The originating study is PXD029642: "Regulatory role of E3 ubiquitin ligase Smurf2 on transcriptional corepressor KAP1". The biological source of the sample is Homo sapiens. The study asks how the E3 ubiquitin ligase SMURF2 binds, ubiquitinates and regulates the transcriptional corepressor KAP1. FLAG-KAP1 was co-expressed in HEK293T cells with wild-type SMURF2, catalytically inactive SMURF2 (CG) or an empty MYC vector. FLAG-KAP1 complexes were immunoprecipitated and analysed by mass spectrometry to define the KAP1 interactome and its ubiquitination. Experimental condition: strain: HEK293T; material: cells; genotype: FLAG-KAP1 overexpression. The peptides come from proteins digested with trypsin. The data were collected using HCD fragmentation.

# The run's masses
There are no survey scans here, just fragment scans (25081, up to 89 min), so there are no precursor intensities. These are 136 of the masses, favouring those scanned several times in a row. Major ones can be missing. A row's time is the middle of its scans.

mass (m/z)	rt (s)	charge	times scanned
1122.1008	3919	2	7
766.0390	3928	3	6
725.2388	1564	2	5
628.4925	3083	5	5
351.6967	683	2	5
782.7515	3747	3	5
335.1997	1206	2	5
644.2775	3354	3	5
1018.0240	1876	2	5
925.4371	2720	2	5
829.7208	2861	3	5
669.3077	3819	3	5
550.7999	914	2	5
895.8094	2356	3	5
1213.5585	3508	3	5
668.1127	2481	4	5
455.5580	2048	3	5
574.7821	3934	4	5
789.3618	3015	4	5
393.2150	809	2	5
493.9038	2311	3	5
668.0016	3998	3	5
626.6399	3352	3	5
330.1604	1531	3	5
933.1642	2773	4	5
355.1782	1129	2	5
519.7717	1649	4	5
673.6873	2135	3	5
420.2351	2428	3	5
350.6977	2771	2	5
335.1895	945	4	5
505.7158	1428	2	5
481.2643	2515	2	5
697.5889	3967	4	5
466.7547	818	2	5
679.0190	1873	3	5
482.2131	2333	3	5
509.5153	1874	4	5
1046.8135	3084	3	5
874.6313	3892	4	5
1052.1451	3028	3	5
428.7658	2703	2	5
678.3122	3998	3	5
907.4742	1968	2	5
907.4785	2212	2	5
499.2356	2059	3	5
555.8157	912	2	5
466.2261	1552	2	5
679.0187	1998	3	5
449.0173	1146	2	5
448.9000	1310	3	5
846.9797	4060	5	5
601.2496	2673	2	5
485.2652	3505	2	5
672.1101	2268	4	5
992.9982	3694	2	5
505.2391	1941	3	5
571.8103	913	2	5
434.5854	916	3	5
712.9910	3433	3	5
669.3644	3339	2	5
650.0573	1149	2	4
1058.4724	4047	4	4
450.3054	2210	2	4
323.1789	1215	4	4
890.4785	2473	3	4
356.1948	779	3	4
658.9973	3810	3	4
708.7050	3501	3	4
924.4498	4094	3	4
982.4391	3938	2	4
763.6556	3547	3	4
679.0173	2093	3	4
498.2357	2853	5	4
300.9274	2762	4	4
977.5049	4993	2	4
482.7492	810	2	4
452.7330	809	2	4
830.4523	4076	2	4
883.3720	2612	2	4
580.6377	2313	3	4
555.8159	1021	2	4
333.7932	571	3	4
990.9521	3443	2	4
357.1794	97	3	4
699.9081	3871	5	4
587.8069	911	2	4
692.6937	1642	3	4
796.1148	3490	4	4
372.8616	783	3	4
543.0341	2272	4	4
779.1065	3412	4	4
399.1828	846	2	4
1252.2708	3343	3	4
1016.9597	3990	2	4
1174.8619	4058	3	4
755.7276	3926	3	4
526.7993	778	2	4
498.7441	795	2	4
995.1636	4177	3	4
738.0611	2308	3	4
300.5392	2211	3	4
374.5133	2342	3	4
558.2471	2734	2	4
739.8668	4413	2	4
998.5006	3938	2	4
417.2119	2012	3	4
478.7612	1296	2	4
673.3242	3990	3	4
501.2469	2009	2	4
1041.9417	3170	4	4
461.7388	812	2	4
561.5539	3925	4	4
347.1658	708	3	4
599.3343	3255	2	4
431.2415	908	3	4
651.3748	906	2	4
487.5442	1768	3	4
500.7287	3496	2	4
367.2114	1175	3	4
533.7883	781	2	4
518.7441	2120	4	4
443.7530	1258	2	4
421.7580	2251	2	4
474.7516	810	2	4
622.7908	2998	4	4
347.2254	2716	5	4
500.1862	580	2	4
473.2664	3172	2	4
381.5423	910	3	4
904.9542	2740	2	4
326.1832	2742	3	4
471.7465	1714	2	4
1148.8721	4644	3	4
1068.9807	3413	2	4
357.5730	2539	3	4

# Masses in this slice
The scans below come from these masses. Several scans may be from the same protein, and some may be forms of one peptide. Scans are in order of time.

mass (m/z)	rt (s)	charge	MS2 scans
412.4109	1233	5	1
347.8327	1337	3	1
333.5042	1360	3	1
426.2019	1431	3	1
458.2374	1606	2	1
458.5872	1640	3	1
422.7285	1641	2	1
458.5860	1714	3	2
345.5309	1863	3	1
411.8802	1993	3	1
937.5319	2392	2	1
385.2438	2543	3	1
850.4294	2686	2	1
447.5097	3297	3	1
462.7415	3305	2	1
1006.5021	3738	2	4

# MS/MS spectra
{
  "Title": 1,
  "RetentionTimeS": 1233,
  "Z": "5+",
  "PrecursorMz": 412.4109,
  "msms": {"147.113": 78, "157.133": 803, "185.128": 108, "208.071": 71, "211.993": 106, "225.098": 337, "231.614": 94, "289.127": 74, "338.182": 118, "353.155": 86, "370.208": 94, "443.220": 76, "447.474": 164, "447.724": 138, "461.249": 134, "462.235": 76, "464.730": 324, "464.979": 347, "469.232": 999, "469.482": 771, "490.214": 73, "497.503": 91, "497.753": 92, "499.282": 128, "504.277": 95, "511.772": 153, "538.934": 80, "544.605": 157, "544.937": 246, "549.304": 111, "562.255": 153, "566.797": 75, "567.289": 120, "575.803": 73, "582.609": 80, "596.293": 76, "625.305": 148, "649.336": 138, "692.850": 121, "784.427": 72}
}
Proposed peptides:
1) AISHQHSFQTHERPPTGK (99%)
Protein: Zinc finger protein 823 (ZNF823, P16415)
What each peak is: {"y1": 147.113, "a2": 157.133, "b2": 185.128, "internal ISH": 338.182, "internal SHQ": 353.155, "y8^2": 461.249, "y12^3": 462.235, "internal SHQH": 490.214, "y5": 499.282, "y9^2": 511.772, "y10-H2O^2": 566.797, "y10-NH3^2": 567.289, "y10^2": 575.803, "y15^3": 596.293, "y16^3": 625.305, "y11^2": 649.336, "y12^2": 692.850, "y7": 784.427}

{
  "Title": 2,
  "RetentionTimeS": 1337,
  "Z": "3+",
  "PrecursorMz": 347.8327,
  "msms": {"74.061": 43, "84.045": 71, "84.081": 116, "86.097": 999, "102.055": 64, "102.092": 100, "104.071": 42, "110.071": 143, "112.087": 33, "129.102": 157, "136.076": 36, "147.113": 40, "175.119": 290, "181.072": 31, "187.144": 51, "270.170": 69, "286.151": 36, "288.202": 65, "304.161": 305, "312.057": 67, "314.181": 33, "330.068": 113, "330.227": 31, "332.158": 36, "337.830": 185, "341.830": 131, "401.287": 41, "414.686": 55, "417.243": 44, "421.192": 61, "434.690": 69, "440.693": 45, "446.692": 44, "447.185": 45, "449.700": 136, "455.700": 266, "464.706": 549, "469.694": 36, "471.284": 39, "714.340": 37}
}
Proposed peptides:
1) LSKEEIER, carrying a calcium ion in place of two protons (+37.947 Da) at an undetermined site (90%)
Protein: Heat shock 70 kDa protein 1A (HSPA1A, P0DMV8) (or a close relative)
What each peak is: {"E-H2O immonium": 84.045, "K-NH3 immonium": 84.081, "L/I immonium": 86.097, "E immonium": 102.055, "R-NH3 immonium": 112.087, "y1": 175.119, "y2-H2O": 286.151, "y2": 304.161, "p-H2O^3": 341.830, "y3": 417.243, "y6^2": 421.192, "y7-H2O^2": 455.700, "y7^2": 464.706}

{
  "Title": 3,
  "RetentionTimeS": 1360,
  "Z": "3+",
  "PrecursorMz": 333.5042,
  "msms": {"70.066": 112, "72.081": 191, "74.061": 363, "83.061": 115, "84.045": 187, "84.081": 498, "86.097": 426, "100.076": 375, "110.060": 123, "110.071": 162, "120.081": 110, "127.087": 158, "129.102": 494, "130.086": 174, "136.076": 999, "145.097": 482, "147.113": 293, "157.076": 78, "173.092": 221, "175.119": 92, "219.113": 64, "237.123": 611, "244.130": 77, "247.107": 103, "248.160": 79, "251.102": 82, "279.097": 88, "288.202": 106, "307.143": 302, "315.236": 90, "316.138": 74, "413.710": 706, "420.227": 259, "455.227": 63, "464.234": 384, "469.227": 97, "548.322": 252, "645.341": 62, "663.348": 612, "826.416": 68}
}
Proposed peptides:
1) ATYDKLC[Carbamidomethyl]K (99%)
Protein: Small ribosomal subunit protein eS25 (RPS25, P62851)
What each peak is: {"y1^2": 74.061, "K-NH3 immonium": 84.081, "L/I immonium": 86.097, "y1-H2O": 129.102, "y1-NH3": 130.086, "Y immonium": 136.076, "a2": 145.097, "y1": 147.113, "b2": 173.092, "internal DK": 244.130, "internal YD-CO": 251.102, "internal YD": 279.097, "y2": 307.143, "y6^2": 413.710, "y3": 420.227, "y7-H2O^2": 455.227, "y7^2": 464.234, "y4": 548.322, "y5-H2O": 645.341, "y5": 663.348, "y6": 826.416}

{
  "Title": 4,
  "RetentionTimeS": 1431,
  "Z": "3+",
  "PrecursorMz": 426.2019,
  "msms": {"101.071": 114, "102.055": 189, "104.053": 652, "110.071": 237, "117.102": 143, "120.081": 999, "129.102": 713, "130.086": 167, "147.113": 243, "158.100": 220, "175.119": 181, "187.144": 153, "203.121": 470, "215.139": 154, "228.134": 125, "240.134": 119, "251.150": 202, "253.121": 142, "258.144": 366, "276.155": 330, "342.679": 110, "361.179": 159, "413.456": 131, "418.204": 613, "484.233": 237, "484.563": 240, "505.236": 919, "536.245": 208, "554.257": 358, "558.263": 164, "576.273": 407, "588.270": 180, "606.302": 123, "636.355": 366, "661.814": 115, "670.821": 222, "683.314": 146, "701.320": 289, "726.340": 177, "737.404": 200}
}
Proposed peptides:
1) IHSDTFASGGER (99%)
Protein: TGF-beta-activated kinase 1 and MAP3K7-binding protein 1 (TAB1, Q15750)
What each peak is: {"E immonium": 102.055, "H immonium": 110.071, "F immonium": 120.081, "y1": 175.119, "b2": 251.150, "y5^2": 253.121, "y3": 361.179, "y4": 418.204, "y5": 505.236, "b5-H2O": 536.245, "b5": 554.257, "y6-H2O": 558.263, "y6": 576.273, "b6-H2O": 683.314, "b6": 701.320}

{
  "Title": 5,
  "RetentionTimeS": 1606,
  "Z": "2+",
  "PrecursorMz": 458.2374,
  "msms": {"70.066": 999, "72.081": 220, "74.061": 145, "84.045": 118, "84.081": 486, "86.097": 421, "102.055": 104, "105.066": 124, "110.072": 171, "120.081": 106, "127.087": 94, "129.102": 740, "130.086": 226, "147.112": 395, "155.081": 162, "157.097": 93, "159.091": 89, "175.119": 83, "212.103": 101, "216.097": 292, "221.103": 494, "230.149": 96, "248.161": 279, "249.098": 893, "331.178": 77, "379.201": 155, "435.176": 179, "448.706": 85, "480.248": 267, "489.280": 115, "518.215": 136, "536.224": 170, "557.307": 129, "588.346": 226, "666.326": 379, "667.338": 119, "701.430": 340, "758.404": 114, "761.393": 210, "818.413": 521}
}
Proposed peptides:
1) PGGFGAQGPK (99%)
Protein: Heat shock 70 kDa protein 1A (HSPA1A, P0DMV8)
What each peak is: {"P immonium": 70.066, "Q-NH3 immonium": 84.045, "K-NH3 immonium": 84.081, "F immonium": 120.081, "a2": 127.087, "y1-H2O": 129.102, "y1-NH3": 130.086, "y1": 147.112, "b2": 155.081, "b3": 212.103, "y6": 557.307, "y8": 761.393, "y9": 818.413}

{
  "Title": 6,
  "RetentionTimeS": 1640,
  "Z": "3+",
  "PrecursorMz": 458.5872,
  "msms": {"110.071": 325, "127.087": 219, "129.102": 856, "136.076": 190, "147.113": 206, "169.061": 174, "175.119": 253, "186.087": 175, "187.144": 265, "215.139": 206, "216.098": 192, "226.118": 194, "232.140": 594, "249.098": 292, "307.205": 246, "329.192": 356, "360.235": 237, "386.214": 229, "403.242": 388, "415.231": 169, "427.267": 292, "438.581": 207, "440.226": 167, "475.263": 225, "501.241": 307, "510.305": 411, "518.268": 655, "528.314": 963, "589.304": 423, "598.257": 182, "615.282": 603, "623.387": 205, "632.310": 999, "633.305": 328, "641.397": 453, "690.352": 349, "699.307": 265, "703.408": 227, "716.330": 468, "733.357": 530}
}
Proposed peptides:
1) ANKITITNDK[Carbamyl]GR (90%)
Protein: Heat shock 70 kDa protein 1A (HSPA1A, P0DMV8) (or a close relative)
What each peak is: {"b2-NH3": 169.061, "y1": 175.119, "b2": 186.087, "internal IT-CO": 187.144, "internal IT": 215.139, "internal TN": 216.098, "y2": 232.140, "y3-NH3": 386.214, "y3": 403.242, "b4": 427.267, "y4-NH3": 501.241, "b5-H2O": 510.305, "y4": 518.268, "b5": 528.314, "y5-NH3": 615.282, "b6-H2O": 623.387, "y5": 632.310, "b6": 641.397, "y6-NH3": 716.330, "y6": 733.357}

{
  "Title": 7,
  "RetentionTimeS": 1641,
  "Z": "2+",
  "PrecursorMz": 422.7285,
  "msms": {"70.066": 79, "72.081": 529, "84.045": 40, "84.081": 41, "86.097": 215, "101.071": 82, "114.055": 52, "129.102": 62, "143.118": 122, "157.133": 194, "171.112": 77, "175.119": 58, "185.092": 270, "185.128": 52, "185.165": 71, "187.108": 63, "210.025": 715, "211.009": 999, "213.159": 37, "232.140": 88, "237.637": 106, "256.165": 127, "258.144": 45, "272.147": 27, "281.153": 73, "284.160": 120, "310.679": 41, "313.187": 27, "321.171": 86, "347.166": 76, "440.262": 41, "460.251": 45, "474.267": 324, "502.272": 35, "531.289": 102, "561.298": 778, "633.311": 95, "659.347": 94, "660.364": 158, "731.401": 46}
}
Proposed peptides:
1) [Acetyl]-AAVSPTTR (99%)
Protein: Zinc finger protein 2 (ZNF2, Q9BSG1)
What each peak is: {"P immonium": 70.066, "V immonium": 72.081, "b1": 114.055, "internal AV-CO": 143.118, "internal AV": 171.112, "y1": 175.119, "b2": 185.092, "internal VS": 187.108, "y4^2": 237.637, "a3": 256.165, "internal AVS": 258.144, "y5-H2O^2": 272.147, "y5^2": 281.153, "b3": 284.160, "y4": 474.267, "y5": 561.298, "y6": 660.364, "y7": 731.401}

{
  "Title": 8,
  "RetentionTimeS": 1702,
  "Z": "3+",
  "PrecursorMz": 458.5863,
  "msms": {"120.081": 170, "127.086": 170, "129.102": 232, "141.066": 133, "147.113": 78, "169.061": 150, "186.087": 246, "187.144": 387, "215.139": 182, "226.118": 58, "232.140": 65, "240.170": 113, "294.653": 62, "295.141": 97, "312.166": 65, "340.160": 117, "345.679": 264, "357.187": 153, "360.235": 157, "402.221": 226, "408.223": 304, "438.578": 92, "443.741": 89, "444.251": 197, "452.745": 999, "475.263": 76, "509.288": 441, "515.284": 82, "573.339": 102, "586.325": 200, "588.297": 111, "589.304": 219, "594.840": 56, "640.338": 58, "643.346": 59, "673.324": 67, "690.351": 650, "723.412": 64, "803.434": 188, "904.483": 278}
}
Proposed peptides:
1) ANK[Carbamyl]ITITNDKGR (90%)
Protein: Heat shock 70 kDa protein 1A (HSPA1A, P0DMV8) (or a close relative)
What each peak is: {"b2-NH3": 169.061, "b2": 186.087, "internal IT-CO": 187.144, "internal IT": 215.139, "y2": 232.140, "b3-NH3": 340.160, "y6^2": 345.679, "b3": 357.187, "y3": 360.235, "y7^2": 402.221, "y8-H2O^2": 443.741, "y8^2": 452.745, "y4": 475.263, "y9^2": 509.288, "y10-NH3^2": 586.325, "y5": 589.304, "y10^2": 594.840, "y11-NH3^2": 643.346, "y6-NH3": 673.324, "y6": 690.351, "y7": 803.434, "y8": 904.483}

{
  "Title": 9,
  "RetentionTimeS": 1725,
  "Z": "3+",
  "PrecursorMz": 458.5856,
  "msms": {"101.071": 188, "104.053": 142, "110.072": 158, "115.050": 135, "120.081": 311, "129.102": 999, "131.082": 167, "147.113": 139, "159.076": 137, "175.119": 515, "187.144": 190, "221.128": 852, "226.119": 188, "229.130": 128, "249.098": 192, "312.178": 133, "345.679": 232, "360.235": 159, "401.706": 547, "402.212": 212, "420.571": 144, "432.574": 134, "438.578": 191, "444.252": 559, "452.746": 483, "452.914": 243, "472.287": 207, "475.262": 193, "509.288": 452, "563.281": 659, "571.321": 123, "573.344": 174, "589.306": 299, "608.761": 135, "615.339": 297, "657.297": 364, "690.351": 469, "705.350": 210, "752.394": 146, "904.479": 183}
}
The same precursor as scan 8 and at about the same time. A modification may sit on another residue here, which would move the fragments between the two sites. The peaks in common include that scan's y3, y4, y5, y6, y6^2, y8, y8^2 and y9^2.
Proposed peptides:
1) [Carbamyl]-ANKITITNDKGR (80%)
Protein: Heat shock 70 kDa protein 1A (HSPA1A, P0DMV8) (or a close relative), if the peptide is right
What each peak is: {"b1": 115.050, "y1": 175.119, "y4-H2O^2": 229.130, "y6^2": 345.679, "y3": 360.235, "y11^3": 420.571, "y8^2": 452.746, "p-NH3^3": 452.914, "y4": 475.262, "y9^2": 509.288, "b5": 571.321, "y5": 589.306, "y6": 690.351, "y8": 904.479}

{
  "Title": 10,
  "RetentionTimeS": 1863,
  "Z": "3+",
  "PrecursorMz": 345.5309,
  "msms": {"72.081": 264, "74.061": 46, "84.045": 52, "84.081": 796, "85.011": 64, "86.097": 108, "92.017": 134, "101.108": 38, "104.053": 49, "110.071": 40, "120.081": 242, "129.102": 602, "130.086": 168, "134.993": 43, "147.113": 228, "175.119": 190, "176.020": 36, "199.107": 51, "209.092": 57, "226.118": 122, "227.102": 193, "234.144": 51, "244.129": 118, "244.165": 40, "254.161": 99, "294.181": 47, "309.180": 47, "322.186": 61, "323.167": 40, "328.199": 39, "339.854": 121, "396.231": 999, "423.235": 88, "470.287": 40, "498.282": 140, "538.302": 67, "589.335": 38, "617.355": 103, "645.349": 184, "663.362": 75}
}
Proposed peptides:
1) KDPRPFFK (98%)
Protein: NAD-dependent protein deacetylase sirtuin-1 (SIRT1, Q96EB6)
What each peak is: {"y1^2": 74.061, "K-NH3 immonium": 84.081, "a1": 101.108, "F immonium": 120.081, "y1-H2O": 129.102, "y1-NH3": 130.086, "y1": 147.113, "b2-H2O": 226.118, "b2-NH3": 227.102, "b2": 244.129, "internal PR": 254.161, "y2": 294.181, "p-NH3^3": 339.854, "y6^2": 396.231, "internal PRPF": 498.282, "y4": 538.302, "internal PRPFF": 645.349}

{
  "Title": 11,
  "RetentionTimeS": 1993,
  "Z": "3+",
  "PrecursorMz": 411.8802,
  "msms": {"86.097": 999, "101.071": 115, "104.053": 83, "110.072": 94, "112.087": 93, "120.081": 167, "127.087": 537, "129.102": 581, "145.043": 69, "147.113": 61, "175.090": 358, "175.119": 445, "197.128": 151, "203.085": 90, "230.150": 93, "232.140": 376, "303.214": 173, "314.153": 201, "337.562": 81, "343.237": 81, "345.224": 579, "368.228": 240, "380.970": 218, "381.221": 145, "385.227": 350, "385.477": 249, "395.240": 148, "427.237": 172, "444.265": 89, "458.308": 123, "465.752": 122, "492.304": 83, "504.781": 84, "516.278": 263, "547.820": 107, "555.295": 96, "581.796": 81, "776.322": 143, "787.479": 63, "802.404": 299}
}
Proposed peptides:
1) AMTKDNN[Deamidated]LLGR (55%)
2) AMTKDN[Deamidated]NLLGR (40%)
Localization is not certain.
Protein: Heat shock 70 kDa protein 1A (HSPA1A, P0DMV8) (or a close relative)
What each peak is for the first candidate: {"L/I immonium": 86.097, "M immonium": 104.053, "R-NH3 immonium": 112.087, "a2": 175.090, "y1": 175.119, "b2": 203.085, "internal TK": 230.150, "y2": 232.140, "y3": 345.224, "y4": 458.308, "y8^2": 465.752, "y9^2": 516.278, "y10^2": 581.796, "b7": 776.322, "y7": 802.404}

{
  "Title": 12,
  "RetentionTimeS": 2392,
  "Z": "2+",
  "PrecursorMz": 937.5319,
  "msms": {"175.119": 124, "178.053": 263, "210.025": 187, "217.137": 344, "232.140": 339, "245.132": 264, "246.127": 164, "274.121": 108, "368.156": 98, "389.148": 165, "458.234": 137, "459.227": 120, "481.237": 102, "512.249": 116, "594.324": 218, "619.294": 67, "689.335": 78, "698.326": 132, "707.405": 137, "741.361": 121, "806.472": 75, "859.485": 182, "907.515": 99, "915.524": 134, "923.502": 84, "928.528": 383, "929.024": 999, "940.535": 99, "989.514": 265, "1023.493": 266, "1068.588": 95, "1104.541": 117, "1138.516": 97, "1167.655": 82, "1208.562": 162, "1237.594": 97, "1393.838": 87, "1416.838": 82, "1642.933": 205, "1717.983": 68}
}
Proposed peptides:
1) [Acetyl]-SHTILLVQPTKRPEGR (99%)
Protein: Enhancer of rudimentary homolog (ERH, P84090)
What each peak is: {"y1": 175.119, "y2": 232.140, "b3": 368.156, "y4": 458.234, "b4": 481.237, "b5": 594.324, "b6": 707.405, "b7": 806.472, "y8-NH3": 923.502, "p-H2O^2": 928.528, "p-NH3^2": 929.024, "y8": 940.535, "y9": 1068.588, "y10": 1167.655, "y12": 1393.838, "b12": 1416.838, "b14": 1642.933}

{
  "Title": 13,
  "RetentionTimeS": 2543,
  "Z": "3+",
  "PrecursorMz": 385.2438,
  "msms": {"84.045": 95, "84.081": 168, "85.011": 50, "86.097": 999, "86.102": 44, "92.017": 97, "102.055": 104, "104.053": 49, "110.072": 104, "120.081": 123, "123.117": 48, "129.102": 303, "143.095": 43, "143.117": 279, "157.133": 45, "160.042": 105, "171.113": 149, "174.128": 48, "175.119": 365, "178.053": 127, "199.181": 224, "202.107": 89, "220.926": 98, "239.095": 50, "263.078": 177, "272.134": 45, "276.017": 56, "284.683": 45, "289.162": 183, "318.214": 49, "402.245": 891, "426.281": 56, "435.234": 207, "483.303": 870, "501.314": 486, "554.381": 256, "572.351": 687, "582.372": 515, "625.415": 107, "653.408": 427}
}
Proposed peptides:
1) RIGVGVAVLNR (99%)
Protein: Kelch-like ECH-associated protein 1 (KEAP1, Q14145)
What each peak is: {"L/I immonium": 86.097, "internal IG-CO": 143.117, "internal IG": 171.113, "y1": 175.119, "y2-NH3": 272.134, "y2": 289.162, "y3": 402.245, "b4": 426.281, "b5": 483.303, "y4": 501.314, "a6": 554.381, "y5": 572.351, "b6": 582.372, "a7": 625.415, "b7": 653.408}

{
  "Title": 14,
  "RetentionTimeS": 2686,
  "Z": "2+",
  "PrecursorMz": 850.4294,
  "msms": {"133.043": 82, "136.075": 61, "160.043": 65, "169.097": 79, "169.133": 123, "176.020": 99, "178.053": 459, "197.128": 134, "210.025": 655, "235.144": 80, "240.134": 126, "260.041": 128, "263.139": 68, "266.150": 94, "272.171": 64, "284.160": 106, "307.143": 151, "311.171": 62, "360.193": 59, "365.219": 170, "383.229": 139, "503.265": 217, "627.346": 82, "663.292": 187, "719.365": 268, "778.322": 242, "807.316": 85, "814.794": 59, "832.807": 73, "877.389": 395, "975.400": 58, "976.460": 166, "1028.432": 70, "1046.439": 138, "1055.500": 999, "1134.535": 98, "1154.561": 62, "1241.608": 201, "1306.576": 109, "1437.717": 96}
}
Proposed peptides:
1) VYPVSVPYSSAQSTSK (90%)
Protein: TGF-beta-activated kinase 1 and MAP3K7-binding protein 1 (TAB1, Q15750)
What each peak is: {"Y immonium": 136.075, "a2": 235.144, "b2": 263.139, "internal PVS-H2O": 266.150, "internal PVS": 284.160, "b3": 360.193, "internal PVSV": 383.229, "b6-H2O": 627.346, "y14^2": 719.365, "y10": 1055.500, "y11": 1154.561, "y12": 1241.608, "y14": 1437.717}

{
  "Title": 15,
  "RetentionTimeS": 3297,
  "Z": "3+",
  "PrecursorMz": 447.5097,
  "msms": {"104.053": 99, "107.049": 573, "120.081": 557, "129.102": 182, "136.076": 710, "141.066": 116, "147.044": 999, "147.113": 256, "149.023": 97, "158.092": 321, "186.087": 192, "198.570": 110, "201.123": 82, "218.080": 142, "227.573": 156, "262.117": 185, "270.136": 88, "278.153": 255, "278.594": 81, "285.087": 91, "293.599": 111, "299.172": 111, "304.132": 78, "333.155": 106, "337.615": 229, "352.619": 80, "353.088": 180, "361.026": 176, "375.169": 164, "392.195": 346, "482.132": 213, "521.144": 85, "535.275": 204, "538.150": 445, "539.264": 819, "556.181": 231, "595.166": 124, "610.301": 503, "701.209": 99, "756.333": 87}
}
Proposed peptides:
1) NALESYAFNMK with an iron(III) ion in place of three protons (+52.911 Da) (unlocalised) (90%)
Protein: Heat shock 70 kDa protein 1A (HSPA1A, P0DMV8) (or a close relative)
What each peak is: {"M immonium": 104.053, "F immonium": 120.081, "y1-H2O": 129.102, "Y immonium": 136.076, "y1": 147.113, "a2": 158.092, "b2": 186.087, "internal FN": 262.117, "y4^2": 270.136, "y2": 278.153, "b3": 299.172, "internal AFN": 333.155, "y3-NH3": 375.169, "y3": 392.195, "y4": 539.264, "y5": 610.301, "y6-NH3": 756.333}

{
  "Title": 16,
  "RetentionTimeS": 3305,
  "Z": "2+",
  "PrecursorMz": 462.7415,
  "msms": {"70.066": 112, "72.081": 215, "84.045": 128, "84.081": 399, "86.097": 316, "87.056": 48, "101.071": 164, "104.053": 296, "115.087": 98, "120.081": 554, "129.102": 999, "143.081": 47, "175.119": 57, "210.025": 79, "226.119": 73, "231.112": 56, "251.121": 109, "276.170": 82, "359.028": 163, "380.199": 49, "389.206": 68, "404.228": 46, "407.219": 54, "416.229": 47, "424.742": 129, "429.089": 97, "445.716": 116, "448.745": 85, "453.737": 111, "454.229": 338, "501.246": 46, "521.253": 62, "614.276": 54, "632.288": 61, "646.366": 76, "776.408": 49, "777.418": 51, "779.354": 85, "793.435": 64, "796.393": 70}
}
Proposed peptides:
1) KM[Oxidation]KMTNR (85%)
2) KMKM[Oxidation]TNR (10%)
Localization is not certain.
Protein: TBC1 domain family member 30 (TBC1D30, Q9Y2I9)
What each peak is for the first candidate: {"K-NH3 immonium": 84.081, "N immonium": 87.056, "M immonium": 104.053, "y1": 175.119, "b3": 404.228, "p-H2O^2": 453.737, "p-NH3^2": 454.229, "y4": 521.253, "y6-NH3": 779.354, "y6": 796.393}

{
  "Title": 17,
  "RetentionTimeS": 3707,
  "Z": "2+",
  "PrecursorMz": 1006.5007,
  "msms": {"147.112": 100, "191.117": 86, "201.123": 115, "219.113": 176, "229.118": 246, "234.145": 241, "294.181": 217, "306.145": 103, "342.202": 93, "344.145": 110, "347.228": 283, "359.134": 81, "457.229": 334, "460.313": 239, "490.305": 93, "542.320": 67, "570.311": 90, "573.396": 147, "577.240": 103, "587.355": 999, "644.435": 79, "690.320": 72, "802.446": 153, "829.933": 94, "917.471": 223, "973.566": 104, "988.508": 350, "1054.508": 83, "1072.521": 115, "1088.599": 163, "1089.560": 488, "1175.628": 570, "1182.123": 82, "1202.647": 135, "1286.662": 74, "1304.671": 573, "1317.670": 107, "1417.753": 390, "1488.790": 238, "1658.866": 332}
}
Proposed peptides: unidentified

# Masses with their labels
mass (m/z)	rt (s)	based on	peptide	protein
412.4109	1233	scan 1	AISHQHSFQTHERPPTGK	ZNF823
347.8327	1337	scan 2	LSKEEIER with a calcium ion in place of two protons (+37.947 Da) (unlocalised)	HSPA1A (or a close relative)
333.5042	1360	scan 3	ATYDKLC[Carbamidomethyl]K	RPS25
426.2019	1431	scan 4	IHSDTFASGGER	TAB1
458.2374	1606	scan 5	PGGFGAQGPK	HSPA1A
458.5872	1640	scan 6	ANKITITNDK[Carbamyl]GR	HSPA1A (or a close relative)
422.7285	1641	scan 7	[Acetyl]-AAVSPTTR	ZNF2
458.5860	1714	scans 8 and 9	ANK[Carbamyl]ITITNDKGR	HSPA1A (or a close relative)
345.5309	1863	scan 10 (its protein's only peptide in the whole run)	KDPRPFFK	SIRT1 (rests on one peptide)
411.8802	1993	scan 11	AMTKDNN[Deamidated]LLGR (site uncertain)	HSPA1A (or a close relative)
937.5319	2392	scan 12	[Acetyl]-SHTILLVQPTKRPEGR	ERH
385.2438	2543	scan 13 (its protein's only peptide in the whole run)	RIGVGVAVLNR	KEAP1 (rests on one peptide)
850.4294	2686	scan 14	VYPVSVPYSSAQSTSK	TAB1
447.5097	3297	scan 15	NALESYAFNMK with an iron(III) ion in place of three protons (+52.911 Da) (unlocalised)	HSPA1A (or a close relative)
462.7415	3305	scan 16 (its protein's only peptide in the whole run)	KM[Oxidation]KMTNR (site uncertain)	TBC1D30 (rests on one peptide)
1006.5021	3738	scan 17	unknown	-

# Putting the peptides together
- Scans 2, 5, 6, 8, 11 and 15: 5 peptides of Heat shock 70 kDa protein 1A (HSPA1A, P0DMV8). These scans cover residues 448-458, 498-517, 540-550 and 619-628 of its 641 residues. 4 of the peptides could also come from a close relative. Scan 9 may belong here too.
- Scans 4 and 14: 2 peptides of TGF-beta-activated kinase 1 and MAP3K7-binding protein 1 (TAB1, Q15750). These scans cover residues 337-348 and 387-402 of its 504 residues.